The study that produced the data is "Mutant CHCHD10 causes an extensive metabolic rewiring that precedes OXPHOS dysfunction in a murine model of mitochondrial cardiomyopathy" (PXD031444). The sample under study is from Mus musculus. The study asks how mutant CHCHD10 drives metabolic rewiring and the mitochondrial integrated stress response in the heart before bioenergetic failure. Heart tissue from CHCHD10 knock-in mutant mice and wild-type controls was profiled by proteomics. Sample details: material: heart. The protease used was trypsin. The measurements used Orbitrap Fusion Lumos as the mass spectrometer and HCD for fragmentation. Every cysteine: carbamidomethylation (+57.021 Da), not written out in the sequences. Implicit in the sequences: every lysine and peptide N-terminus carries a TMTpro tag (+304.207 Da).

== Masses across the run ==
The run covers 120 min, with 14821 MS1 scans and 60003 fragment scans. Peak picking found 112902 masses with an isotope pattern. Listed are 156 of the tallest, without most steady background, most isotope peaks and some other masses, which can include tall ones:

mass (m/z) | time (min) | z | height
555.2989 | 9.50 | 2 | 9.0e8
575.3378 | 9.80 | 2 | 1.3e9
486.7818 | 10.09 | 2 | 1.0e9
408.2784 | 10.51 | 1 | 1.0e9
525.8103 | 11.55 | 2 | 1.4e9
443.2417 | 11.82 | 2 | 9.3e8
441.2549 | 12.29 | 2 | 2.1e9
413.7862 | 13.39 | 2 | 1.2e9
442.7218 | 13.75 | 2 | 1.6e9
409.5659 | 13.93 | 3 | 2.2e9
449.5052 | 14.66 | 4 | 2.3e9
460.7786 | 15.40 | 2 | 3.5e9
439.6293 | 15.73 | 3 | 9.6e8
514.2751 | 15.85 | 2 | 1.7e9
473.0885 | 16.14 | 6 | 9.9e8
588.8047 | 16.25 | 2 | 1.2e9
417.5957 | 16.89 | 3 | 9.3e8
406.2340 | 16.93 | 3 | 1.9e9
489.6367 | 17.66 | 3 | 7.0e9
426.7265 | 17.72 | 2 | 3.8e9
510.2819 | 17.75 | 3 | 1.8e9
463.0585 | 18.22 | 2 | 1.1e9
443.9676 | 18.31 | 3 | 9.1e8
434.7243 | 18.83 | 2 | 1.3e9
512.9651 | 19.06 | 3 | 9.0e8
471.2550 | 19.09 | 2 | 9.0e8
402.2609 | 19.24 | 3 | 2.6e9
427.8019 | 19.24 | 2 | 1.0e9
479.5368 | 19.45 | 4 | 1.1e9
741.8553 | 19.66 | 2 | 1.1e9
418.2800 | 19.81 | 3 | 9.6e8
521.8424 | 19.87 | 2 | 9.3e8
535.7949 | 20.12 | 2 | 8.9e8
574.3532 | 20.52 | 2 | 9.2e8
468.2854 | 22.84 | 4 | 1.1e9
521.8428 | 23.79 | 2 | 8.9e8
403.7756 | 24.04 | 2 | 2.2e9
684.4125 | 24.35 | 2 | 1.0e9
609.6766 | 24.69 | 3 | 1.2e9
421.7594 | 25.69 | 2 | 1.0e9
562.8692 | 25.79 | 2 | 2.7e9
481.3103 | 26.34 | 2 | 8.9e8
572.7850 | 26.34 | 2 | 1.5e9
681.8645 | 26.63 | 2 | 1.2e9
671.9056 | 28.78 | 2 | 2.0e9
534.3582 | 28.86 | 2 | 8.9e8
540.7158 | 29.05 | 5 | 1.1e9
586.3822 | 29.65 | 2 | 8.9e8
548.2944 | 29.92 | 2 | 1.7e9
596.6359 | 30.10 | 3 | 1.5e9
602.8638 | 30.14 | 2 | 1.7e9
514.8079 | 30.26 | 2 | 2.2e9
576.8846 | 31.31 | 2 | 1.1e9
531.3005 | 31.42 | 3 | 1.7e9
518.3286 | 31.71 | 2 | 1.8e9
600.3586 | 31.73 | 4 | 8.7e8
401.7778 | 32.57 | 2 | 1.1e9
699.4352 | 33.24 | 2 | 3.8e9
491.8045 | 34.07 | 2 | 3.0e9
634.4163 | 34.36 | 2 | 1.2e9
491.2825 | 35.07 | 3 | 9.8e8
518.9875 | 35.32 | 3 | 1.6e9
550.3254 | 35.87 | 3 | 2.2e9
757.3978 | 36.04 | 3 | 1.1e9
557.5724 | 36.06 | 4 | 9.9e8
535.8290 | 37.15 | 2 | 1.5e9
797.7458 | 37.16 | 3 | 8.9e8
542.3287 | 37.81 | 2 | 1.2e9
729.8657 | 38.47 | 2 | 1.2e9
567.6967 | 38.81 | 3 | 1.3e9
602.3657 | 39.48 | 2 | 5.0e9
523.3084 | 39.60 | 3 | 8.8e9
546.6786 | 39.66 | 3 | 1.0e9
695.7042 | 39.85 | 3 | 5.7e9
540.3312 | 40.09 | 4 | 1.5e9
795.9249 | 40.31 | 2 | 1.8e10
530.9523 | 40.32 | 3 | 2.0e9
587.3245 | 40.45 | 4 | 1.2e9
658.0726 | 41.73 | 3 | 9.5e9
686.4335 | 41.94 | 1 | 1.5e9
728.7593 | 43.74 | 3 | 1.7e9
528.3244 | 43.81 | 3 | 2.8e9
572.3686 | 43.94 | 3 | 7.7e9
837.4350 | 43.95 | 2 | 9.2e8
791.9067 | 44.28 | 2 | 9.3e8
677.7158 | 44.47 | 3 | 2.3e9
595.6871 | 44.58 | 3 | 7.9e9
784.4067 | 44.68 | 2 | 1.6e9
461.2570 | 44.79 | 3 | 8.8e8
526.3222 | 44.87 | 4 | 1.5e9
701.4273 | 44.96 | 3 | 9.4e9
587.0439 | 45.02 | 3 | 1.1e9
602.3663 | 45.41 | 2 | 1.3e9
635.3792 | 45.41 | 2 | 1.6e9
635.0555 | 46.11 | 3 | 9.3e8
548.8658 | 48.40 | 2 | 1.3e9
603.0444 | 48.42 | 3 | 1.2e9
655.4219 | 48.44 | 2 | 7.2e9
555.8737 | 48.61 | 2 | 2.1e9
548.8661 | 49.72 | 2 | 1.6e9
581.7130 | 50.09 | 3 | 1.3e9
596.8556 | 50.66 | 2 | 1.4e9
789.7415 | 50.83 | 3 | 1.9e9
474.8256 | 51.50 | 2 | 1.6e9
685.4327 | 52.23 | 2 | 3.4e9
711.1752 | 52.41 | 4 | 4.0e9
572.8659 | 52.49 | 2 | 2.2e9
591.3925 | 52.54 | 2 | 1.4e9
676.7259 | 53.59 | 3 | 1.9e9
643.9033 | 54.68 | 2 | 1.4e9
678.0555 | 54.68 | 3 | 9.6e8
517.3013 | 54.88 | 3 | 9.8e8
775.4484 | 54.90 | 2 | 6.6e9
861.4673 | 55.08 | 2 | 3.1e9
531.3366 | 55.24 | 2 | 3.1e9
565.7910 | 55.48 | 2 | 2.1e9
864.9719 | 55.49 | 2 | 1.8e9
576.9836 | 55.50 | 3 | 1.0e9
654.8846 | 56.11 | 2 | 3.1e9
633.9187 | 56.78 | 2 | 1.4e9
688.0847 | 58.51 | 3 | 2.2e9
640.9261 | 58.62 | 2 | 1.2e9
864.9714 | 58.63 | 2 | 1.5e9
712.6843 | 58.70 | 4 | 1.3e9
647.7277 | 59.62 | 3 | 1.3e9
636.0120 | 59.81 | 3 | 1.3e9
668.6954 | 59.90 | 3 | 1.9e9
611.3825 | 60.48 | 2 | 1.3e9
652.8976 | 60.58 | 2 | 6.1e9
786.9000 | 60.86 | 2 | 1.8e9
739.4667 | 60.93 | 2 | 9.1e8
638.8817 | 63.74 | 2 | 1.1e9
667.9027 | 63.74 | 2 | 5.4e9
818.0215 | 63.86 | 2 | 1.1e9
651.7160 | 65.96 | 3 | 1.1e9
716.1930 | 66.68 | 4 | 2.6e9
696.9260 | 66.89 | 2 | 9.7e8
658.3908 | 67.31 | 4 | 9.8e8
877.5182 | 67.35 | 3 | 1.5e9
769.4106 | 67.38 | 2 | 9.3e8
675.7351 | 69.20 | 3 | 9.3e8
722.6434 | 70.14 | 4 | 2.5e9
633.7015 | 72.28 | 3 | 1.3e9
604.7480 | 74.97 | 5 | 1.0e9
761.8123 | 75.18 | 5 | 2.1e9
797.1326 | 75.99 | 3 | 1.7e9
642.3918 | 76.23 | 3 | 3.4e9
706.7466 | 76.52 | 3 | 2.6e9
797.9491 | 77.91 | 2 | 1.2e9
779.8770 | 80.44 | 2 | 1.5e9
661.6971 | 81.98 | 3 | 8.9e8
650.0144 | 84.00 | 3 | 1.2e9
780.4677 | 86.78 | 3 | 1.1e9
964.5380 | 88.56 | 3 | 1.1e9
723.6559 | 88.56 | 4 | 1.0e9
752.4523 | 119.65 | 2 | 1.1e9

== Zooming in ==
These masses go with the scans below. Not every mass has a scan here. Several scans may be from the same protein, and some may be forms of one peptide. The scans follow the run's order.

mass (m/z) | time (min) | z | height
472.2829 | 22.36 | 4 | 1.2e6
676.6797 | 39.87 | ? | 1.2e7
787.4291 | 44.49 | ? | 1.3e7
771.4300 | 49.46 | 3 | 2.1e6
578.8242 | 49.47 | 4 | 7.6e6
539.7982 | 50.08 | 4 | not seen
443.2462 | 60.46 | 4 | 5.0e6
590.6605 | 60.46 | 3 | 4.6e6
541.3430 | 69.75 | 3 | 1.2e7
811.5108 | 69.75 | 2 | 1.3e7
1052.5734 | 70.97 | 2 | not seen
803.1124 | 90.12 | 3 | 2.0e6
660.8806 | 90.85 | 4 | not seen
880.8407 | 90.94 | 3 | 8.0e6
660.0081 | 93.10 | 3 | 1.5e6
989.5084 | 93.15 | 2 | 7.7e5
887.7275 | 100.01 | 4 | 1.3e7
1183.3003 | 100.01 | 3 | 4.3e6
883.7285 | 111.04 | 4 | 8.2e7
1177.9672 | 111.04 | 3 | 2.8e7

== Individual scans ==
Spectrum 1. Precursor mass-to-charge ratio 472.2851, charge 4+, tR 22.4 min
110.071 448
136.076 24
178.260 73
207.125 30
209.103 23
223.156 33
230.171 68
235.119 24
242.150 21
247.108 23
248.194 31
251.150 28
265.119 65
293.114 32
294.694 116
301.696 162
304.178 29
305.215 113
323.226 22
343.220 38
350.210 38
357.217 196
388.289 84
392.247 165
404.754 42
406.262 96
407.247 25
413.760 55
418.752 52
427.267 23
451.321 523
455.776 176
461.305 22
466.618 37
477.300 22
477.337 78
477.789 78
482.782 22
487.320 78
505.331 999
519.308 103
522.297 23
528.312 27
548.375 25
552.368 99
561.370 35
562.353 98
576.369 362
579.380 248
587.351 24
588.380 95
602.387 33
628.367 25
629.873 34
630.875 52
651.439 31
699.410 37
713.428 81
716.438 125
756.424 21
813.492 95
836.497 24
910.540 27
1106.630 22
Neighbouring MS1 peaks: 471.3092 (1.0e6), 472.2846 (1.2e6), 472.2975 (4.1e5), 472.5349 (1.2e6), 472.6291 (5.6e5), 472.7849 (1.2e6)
Top hit: unassigned

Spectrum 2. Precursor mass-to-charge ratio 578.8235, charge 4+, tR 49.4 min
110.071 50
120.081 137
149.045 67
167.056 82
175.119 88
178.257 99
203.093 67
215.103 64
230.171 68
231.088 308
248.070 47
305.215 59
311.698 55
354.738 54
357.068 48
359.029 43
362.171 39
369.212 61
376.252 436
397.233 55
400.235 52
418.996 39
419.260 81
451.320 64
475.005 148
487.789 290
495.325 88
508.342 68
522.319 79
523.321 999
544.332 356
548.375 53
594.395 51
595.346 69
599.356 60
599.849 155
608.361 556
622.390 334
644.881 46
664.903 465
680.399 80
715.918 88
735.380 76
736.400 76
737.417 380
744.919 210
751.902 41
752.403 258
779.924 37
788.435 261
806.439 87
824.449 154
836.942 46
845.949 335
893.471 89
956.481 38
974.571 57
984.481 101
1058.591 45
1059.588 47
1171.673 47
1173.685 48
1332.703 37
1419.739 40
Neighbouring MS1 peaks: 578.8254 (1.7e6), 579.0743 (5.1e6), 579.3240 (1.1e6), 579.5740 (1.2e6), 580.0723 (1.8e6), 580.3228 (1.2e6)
Top hit: AFVDSCLQLHETKR
Posterior probability: 99%
Source protein: Long-chain specific acyl-CoA dehydrogenase, mitochondrial (Acadl, P51174)
Matched peaks: 110.071 = imm. H; 120.081 = imm. F; 175.119 = y_1; 215.103 = int VD; 248.070 = int SC; 305.215 = tag ion; 354.738 = y_3++; 362.171 = int FVD; 376.252 = b_1; 419.260 = y_4++; 487.789 = y_5++; 495.325 = a_2; 523.321 = b_2; 544.332 = y_6++; 594.395 = a_3; 599.356 = y_7-H2O++; 599.849 = y_7-NH3++; 608.361 = y_7++; 622.390 = b_3; 664.903 = y_8++; 736.400 = y_9-NH3++; 737.417 = b_4; 744.919 = y_9++; 779.924 = y_10-NH3++; 788.435 = y_10++; 806.439 = b_5-H2O; 824.449 = b_5; 836.942 = y_11-H2O++; 845.949 = y_11++; 956.481 = a_6; 974.571 = y_5; 984.481 = b_6

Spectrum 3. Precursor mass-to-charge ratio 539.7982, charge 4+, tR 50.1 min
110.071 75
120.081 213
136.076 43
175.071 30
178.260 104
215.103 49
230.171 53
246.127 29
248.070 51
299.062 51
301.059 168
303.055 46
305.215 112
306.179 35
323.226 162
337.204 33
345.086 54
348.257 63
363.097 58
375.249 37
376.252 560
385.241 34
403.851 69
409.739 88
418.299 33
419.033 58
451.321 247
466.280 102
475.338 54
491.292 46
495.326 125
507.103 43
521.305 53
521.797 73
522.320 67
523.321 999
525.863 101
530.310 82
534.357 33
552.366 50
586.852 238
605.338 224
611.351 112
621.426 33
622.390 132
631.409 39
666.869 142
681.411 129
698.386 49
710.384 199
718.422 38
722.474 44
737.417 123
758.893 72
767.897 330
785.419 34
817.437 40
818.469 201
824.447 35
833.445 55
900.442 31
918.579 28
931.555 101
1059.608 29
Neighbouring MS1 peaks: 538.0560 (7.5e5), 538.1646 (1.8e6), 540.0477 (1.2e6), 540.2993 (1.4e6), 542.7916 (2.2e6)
Against scan 2, this peptide measures about 156.10 Da lighter. Recurring here: that scan's b_1, b_2, b_3, b_4 and b_5. Shifted by that mass, divided by the ion's charge: that scan's y_5 to 818.469 (y_4 here), y_5++ to 409.739 (y_4++ here), y_6++ to 466.280 (y_5++ here), y_7++ to 530.310 (y_6++ here), y_8++ to 586.852 (y_7++ here).
Top hit: AFVDSCLQLHETK
Posterior probability: 99%
Source protein: Long-chain specific acyl-CoA dehydrogenase, mitochondrial (Acadl, P51174)
Matched peaks: 110.071 = imm. H; 120.081 = imm. F; 215.103 = int VD; 248.070 = int SC; 305.215 = tag ion; 345.086 = int DSC-H2O; 348.257 = a_1; 363.097 = int DSC; 376.252 = b_1; 409.739 = y_4++; 451.321 = y_1; 466.280 = y_5++; 495.326 = a_2; 521.305 = y_6-H2O++; 521.797 = y_6-NH3++; 523.321 = b_2; 530.310 = y_6++; 534.357 = y_2-H2O; 552.366 = y_2; 586.852 = y_7++; 622.390 = b_3; 666.869 = y_8++; 681.411 = y_3; 710.384 = y_9++; 737.417 = b_4; 758.893 = y_10-H2O++; 767.897 = y_10++; 817.437 = y_11++; 818.469 = y_4; 824.447 = b_5; 931.555 = y_5; 1059.608 = y_6

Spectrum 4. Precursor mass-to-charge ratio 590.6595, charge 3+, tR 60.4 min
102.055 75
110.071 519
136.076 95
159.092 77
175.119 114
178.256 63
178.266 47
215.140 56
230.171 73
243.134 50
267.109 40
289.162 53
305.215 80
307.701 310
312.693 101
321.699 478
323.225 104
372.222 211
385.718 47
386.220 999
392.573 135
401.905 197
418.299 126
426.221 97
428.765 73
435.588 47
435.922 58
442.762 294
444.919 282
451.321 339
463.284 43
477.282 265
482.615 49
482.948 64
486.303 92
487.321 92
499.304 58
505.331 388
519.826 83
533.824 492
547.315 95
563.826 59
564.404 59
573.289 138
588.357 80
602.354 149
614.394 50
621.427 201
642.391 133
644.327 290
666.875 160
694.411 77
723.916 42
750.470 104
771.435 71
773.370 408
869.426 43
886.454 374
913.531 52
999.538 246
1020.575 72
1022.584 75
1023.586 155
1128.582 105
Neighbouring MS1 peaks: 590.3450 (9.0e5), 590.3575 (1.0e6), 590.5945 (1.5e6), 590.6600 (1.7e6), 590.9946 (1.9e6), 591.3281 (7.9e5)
Top hit: LSHELLEAFHNR
Posterior probability: 99%
Source protein: Small ribosomal subunit protein uS7m (Mrps7, Q80X85)
Matched peaks: 102.055 = imm. E; 110.071 = imm. H; 175.119 = y_1; 215.140 = int EL-CO; 243.134 = int EL; 267.109 = int HE; 289.162 = y_2; 305.215 = tag ion; 312.693 = b_3-H2O++; 321.699 = b_3++; 386.220 = b_4++; 418.299 = b_1; 426.221 = y_3; 442.762 = b_5++; 487.321 = b_2-H2O; 499.304 = b_6++; 505.331 = b_2; 563.826 = b_7++; 573.289 = y_4; 614.394 = a_3; 642.391 = b_3; 644.327 = y_5; 771.435 = b_4; 773.370 = y_6; 869.426 = y_7-NH3; 886.454 = y_7; 999.538 = y_8; 1128.582 = y_9

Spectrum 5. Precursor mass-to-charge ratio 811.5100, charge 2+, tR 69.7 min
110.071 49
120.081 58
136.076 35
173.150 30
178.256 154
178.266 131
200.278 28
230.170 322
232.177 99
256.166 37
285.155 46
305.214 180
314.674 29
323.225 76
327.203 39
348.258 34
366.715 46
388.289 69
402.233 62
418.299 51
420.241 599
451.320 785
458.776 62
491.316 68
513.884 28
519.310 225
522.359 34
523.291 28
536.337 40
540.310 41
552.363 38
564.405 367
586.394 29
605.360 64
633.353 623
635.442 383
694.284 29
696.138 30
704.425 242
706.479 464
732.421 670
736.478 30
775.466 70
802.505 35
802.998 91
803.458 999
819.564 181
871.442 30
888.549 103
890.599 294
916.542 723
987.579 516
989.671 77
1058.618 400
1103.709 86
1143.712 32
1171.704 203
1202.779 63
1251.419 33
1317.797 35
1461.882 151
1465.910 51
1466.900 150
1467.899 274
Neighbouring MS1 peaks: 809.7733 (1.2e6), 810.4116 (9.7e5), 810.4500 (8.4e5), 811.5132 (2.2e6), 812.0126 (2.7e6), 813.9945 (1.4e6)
Top hit: DVNVAIAAIK
Posterior probability: 99%
Source protein: Tubulin alpha-8 chain (Tuba8, Q9JJZ2)
Matched peaks: 256.166 = int AIA; 285.155 = int NVA; 305.214 = tag ion; 327.203 = int AIAA; 420.241 = b_1; 451.320 = y_1; 491.316 = a_2; 519.310 = b_2; 552.363 = y_8++; 564.405 = y_2; 605.360 = a_3; 633.353 = b_3; 635.442 = y_3; 704.425 = a_4; 706.479 = y_4; 732.421 = b_4; 775.466 = a_5; 802.505 = prec-H2O++; 802.998 = prec-NH3++; 803.458 = b_5; 819.564 = y_5; 888.549 = a_6; 890.599 = y_6; 916.542 = b_6; 987.579 = b_7; 989.671 = y_7; 1058.618 = b_8; 1103.709 = y_8; 1143.712 = a_9; 1171.704 = b_9; 1202.779 = y_9

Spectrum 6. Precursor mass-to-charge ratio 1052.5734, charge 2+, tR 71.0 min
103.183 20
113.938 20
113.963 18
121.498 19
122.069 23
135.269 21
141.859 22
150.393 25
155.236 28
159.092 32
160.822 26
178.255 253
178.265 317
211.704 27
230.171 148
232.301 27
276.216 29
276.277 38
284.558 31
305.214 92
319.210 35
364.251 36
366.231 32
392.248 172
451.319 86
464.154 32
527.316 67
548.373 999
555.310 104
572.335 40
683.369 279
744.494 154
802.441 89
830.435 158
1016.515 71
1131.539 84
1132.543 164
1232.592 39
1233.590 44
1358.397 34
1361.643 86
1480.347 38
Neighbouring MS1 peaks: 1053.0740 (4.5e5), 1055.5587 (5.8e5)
Top hit: SYQFWDTQPVPK
Posterior probability: 99%
Source protein: Glycylpeptide N-tetradecanoyltransferase 1 (Nmt1, O70310)
Matched peaks: 159.092 = imm. W; 305.214 = tag ion; 364.251 = a_1; 392.248 = b_1; 451.319 = y_1; 527.316 = a_2; 548.373 = y_2; 555.310 = b_2; 683.369 = b_3; 744.494 = y_4; 802.441 = a_4; 830.435 = b_4; 1016.515 = b_5; 1131.539 = b_6; 1232.592 = b_7; 1233.590 = b_7 M+1

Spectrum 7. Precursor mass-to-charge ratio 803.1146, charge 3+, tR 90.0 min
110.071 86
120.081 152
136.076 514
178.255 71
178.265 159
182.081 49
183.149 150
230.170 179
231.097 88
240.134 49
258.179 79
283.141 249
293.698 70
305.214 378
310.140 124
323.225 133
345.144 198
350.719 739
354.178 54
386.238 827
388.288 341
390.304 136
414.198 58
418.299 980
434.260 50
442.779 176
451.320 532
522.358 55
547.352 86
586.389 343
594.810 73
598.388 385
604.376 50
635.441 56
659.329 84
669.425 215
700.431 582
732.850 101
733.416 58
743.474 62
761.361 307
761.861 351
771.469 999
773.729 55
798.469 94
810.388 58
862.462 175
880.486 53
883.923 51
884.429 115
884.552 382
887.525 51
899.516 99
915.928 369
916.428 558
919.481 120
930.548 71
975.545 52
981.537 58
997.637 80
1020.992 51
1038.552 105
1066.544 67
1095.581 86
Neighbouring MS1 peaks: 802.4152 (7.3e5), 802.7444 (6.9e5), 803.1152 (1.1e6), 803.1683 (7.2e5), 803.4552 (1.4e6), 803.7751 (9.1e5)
Top hit: LPANALLGEENKGFYY
Posterior probability: 99%
Source protein: Long-chain specific acyl-CoA dehydrogenase, mitochondrial (Acadl, P51174)
Matched peaks: 120.081 = imm. F; 136.076 = imm. Y; 182.081 = y_1; 283.141 = int PAN; 305.214 = tag ion; 345.144 = y_2; 354.178 = int PANA; 390.304 = a_1; 418.299 = b_1; 586.389 = b_3; 604.376 = int NKG; 700.431 = b_4; 733.416 = int ENKG; 743.474 = a_5; 771.469 = b_5; 884.552 = b_6; 981.537 = y_5; 997.637 = b_7; 1095.581 = y_6

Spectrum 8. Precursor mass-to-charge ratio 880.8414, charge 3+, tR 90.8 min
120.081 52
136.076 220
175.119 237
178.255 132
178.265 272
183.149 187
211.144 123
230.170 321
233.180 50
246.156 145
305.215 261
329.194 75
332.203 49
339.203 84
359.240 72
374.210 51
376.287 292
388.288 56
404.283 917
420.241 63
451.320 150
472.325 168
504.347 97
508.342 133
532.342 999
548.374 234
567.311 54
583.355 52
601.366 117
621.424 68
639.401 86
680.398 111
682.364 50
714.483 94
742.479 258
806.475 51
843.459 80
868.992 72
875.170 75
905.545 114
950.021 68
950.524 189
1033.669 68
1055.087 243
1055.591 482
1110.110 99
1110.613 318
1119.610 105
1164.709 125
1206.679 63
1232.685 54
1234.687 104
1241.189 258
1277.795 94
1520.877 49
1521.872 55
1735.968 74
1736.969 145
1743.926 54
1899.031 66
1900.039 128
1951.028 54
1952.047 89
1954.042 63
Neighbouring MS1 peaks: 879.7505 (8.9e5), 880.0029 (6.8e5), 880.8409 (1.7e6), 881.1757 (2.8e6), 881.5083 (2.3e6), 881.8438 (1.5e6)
Top hit: VQPIYGGTNEIMKELIAR
Posterior probability: 99%
Source protein: Long-chain specific acyl-CoA dehydrogenase, mitochondrial (Acadl, P51174)
Matched peaks: 136.076 = imm. Y; 175.119 = y_1; 183.149 = int PI-CO; 211.144 = int PI; 246.156 = y_2; 305.215 = tag ion; 339.203 = int QPI; 359.240 = y_3; 374.210 = int PIY; 376.287 = a_1; 404.283 = b_1; 472.325 = y_4; 504.347 = a_2; 532.342 = b_2; 583.355 = y_5-H2O; 601.366 = y_5; 639.401 = y_8++; 714.483 = a_4; 742.479 = b_4; 806.475 = int EIMK; 875.170 = prec-NH3+++; 905.545 = b_5; 950.021 = y_14++; 1033.669 = y_6; 1055.087 = y_16++; 1055.591 = y_16++ M+1; 1110.110 = y_17-H2O++; 1110.613 = y_17-NH3++; 1164.709 = y_7; 1277.795 = y_8; 1520.877 = y_10; 1521.872 = y_10 M+1; 1735.968 = y_13; 1736.969 = y_13 M+1; 1899.031 = y_14; 1900.039 = y_14 M+1

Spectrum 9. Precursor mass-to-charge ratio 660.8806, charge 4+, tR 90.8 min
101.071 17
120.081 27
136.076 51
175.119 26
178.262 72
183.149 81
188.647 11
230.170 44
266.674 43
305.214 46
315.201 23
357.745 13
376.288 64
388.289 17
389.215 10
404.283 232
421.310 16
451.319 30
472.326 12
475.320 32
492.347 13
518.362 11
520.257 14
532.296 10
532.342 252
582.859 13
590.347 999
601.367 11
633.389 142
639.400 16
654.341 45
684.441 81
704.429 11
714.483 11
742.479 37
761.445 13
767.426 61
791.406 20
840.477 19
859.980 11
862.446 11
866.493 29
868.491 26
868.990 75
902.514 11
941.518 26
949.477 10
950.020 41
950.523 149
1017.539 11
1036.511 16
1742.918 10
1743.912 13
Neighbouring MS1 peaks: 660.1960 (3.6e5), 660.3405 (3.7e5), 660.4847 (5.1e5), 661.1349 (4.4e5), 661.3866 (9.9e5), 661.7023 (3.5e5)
The same neutral mass as scan 8, at another charge and at about the same time. Shared peaks include scan 8's b_1, b_2, b_4, y_1, y_4, y_5, y_8++ and y_14++.
Top hit: VQPIYGGTNEIMKELIAR
Posterior probability: 99%
Source protein: Long-chain specific acyl-CoA dehydrogenase, mitochondrial (Acadl, P51174)
Matched peaks: 101.071 = imm. Q; 136.076 = imm. Y; 175.119 = y_1; 305.214 = tag ion; 376.288 = a_1; 404.283 = b_1; 472.326 = y_4; 532.342 = b_2; 582.859 = y_7++; 601.367 = y_5; 639.400 = y_8++; 714.483 = a_4; 742.479 = b_4; 859.980 = y_13-NH3++; 868.491 = y_13++; 950.020 = y_14++

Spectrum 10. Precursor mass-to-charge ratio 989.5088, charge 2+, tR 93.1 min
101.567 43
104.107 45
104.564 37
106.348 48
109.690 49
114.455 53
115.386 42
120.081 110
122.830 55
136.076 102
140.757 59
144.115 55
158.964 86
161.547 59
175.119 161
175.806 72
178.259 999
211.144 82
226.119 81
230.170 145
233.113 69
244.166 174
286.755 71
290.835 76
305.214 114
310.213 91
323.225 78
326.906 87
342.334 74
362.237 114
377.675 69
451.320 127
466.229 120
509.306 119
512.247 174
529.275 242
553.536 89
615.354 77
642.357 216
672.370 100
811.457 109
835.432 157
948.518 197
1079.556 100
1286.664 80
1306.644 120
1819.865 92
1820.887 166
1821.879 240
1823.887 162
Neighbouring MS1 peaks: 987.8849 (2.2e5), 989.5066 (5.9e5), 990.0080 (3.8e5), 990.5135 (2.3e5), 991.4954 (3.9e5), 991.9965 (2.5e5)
Top hit: GFYYLMQELPQER
Posterior probability: 99%
Source protein: Long-chain specific acyl-CoA dehydrogenase, mitochondrial (Acadl, P51174)
Matched peaks: 120.081 = imm. F; 136.076 = imm. Y; 175.119 = y_1; 305.214 = tag ion; 362.237 = b_1; 509.306 = b_2; 512.247 = y_4-NH3; 529.275 = y_4; 642.357 = y_5; 672.370 = b_3; 835.432 = b_4; 948.518 = b_5; 1079.556 = b_6; 1306.644 = y_10

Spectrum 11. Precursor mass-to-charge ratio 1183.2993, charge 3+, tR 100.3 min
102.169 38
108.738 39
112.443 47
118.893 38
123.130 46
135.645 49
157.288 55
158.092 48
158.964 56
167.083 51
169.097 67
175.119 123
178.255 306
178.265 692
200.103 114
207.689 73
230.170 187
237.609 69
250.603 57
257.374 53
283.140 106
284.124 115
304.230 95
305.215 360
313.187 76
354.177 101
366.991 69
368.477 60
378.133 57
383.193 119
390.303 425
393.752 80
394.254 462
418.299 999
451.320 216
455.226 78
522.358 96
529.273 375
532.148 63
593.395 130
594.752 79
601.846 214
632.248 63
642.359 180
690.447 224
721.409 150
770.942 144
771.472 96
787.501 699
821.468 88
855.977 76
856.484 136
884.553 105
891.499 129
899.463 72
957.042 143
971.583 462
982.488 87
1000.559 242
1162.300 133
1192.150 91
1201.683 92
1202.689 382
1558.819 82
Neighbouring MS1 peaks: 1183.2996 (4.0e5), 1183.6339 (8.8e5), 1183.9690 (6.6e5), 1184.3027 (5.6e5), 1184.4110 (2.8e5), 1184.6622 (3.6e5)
Relative to scan 7, the neutral mass is about 1140.55 Da heavier. Recurring here: scan 7's b_1, b_5 and b_6.
Top hit: LPANALLGEENKGFYYLM(+15.99)QELPQER
Posterior probability: 90%
Source protein: Long-chain specific acyl-CoA dehydrogenase, mitochondrial (Acadl, P51174)
Matched peaks: 158.092 = y_1-NH3; 175.119 = y_1; 283.140 = int PAN; 305.215 = tag ion; 354.177 = int PANA; 390.303 = a_1; 418.299 = b_1; 529.273 = y_4; 642.359 = y_5; 771.472 = b_5; 884.553 = b_6; 899.463 = y_7; 1558.819 = b_22++

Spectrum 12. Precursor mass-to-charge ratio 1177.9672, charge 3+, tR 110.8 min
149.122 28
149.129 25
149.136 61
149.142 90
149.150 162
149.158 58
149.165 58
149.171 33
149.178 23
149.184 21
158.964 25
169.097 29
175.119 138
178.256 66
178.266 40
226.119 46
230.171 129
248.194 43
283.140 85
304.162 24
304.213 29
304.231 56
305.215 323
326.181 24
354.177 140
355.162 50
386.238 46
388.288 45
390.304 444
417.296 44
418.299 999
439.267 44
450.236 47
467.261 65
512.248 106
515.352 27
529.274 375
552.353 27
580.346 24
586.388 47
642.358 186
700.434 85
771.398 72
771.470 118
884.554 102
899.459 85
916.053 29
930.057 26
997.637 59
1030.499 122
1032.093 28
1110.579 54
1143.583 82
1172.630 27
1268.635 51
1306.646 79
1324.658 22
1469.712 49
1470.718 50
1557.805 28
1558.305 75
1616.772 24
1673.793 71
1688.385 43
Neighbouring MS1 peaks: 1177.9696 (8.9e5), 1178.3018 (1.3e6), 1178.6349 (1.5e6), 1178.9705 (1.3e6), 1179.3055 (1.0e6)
Compared with scan 11, this peptide measures about 16.00 Da lighter. The peaks in common include that scan's b_1, b_5, b_6, y_1, y_4, y_5 and y_7.
Top hit: LPANALLGEENKGFYYLMQELPQER
Posterior probability: 99%
Source protein: Long-chain specific acyl-CoA dehydrogenase, mitochondrial (Acadl, P51174)
Matched peaks: 169.097 = int PA; 175.119 = y_1; 226.119 = int PQ; 283.140 = int PAN; 304.162 = y_2; 305.215 = tag ion; 354.177 = int PANA; 355.162 = int PQE; 390.304 = a_1; 418.299 = b_1; 450.236 = y_7++; 467.261 = int PANAL; 512.248 = y_4-NH3; 515.352 = b_2; 529.274 = y_4; 580.346 = int PANALL; 586.388 = b_3; 642.358 = y_5; 700.434 = b_4; 771.398 = y_6; 771.470 = b_5; 884.554 = b_6; 899.459 = y_7; 930.057 = b_12++; 997.637 = b_7; 1030.499 = y_8; 1032.093 = b_14++; 1110.579 = y_15++; 1143.583 = y_9; 1306.646 = y_10; 1469.712 = y_11; 1470.718 = y_11 M+1; 1557.805 = y_24++; 1558.305 = y_24++ M+1; 1616.772 = y_12; 1673.793 = y_13

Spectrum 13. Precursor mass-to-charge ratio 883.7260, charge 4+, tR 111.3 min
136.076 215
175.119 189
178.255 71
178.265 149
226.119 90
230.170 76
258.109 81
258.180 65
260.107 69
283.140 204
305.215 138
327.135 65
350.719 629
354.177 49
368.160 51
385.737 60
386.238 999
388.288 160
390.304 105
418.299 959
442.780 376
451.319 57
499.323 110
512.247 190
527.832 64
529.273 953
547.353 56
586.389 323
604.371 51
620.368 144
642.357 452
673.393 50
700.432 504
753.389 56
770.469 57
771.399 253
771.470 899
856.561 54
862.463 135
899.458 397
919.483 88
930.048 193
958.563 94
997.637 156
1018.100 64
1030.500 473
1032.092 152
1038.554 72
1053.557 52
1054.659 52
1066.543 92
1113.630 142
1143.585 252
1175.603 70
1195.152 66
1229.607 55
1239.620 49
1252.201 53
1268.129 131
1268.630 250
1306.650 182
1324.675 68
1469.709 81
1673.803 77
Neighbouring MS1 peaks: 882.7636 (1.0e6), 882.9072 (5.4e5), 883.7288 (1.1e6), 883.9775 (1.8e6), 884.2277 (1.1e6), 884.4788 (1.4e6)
The same neutral mass as scan 12, in a different charge state and at about the same time. The peaks in common include that scan's y_5, y_6, y_7, y_8, y_9, y_10, y_11 and y_13.
Top hit: LPANALLGEENKGFYYLMQELPQER
Posterior probability: 99%
Source protein: Long-chain specific acyl-CoA dehydrogenase, mitochondrial (Acadl, P51174)
Matched peaks: 136.076 = imm. Y; 175.119 = y_1; 226.119 = int PQ; 258.109 = int QE; 260.107 = int MQ; 283.140 = int PAN; 305.215 = tag ion; 327.135 = int YY; 354.177 = int PANA; 368.160 = int GFY; 390.304 = a_1; 418.299 = b_1; 512.247 = y_4-NH3; 529.273 = y_4; 547.353 = int NK; 586.389 = b_3; 604.371 = int NKG; 642.357 = y_5; 700.432 = b_4; 753.389 = y_6-H2O; 771.399 = y_6; 771.470 = b_5; 899.458 = y_7; 930.048 = b_12++; 958.563 = b_13++; 997.637 = b_7; 1030.500 = y_8; 1032.092 = b_14++; 1053.557 = y_14++; 1054.659 = b_8; 1113.630 = b_15++; 1143.585 = y_9; 1195.152 = b_16++; 1239.620 = y_17++; 1268.129 = y_18++; 1268.630 = y_18++ M+1; 1306.650 = y_10; 1324.675 = y_19++; 1469.709 = y_11; 1673.803 = y_13

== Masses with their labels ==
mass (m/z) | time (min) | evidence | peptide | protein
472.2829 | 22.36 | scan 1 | no label | -
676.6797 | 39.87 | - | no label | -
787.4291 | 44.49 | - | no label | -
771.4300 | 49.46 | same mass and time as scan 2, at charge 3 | AFVDSCLQLHETKR | Acadl
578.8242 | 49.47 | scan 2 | AFVDSCLQLHETKR | Acadl
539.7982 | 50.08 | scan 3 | AFVDSCLQLHETK | Acadl
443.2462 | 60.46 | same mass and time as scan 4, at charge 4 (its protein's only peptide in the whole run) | LSHELLEAFHNR | Mrps7 (rests on one peptide)
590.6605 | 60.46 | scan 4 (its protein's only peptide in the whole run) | LSHELLEAFHNR | Mrps7 (rests on one peptide)
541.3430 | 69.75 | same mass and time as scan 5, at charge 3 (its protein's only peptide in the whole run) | DVNVAIAAIK | Tuba8 (rests on one peptide)
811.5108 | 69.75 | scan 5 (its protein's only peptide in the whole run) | DVNVAIAAIK | Tuba8 (rests on one peptide)
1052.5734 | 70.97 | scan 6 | SYQFWDTQPVPK | Nmt1
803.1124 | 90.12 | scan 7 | LPANALLGEENKGFYY | Acadl
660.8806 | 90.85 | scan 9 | VQPIYGGTNEIMKELIAR | Acadl
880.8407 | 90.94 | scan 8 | VQPIYGGTNEIMKELIAR | Acadl
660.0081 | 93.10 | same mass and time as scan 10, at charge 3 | GFYYLMQELPQER | Acadl
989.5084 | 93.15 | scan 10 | GFYYLMQELPQER | Acadl
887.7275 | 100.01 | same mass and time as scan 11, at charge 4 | LPANALLGEENKGFYYLM(+15.99)QELPQER | Acadl
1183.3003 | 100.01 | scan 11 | LPANALLGEENKGFYYLM(+15.99)QELPQER | Acadl
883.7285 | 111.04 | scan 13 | LPANALLGEENKGFYYLMQELPQER | Acadl
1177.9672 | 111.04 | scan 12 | LPANALLGEENKGFYYLMQELPQER | Acadl

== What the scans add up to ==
- Scans 2, 3, 7, 8, 9, 10, 11, 12 and 13: 6 peptides of Long-chain specific acyl-CoA dehydrogenase, mitochondrial (Acadl, P51174). These scans cover residues 268-292, 346-359 and 407-424 of its 430 residues.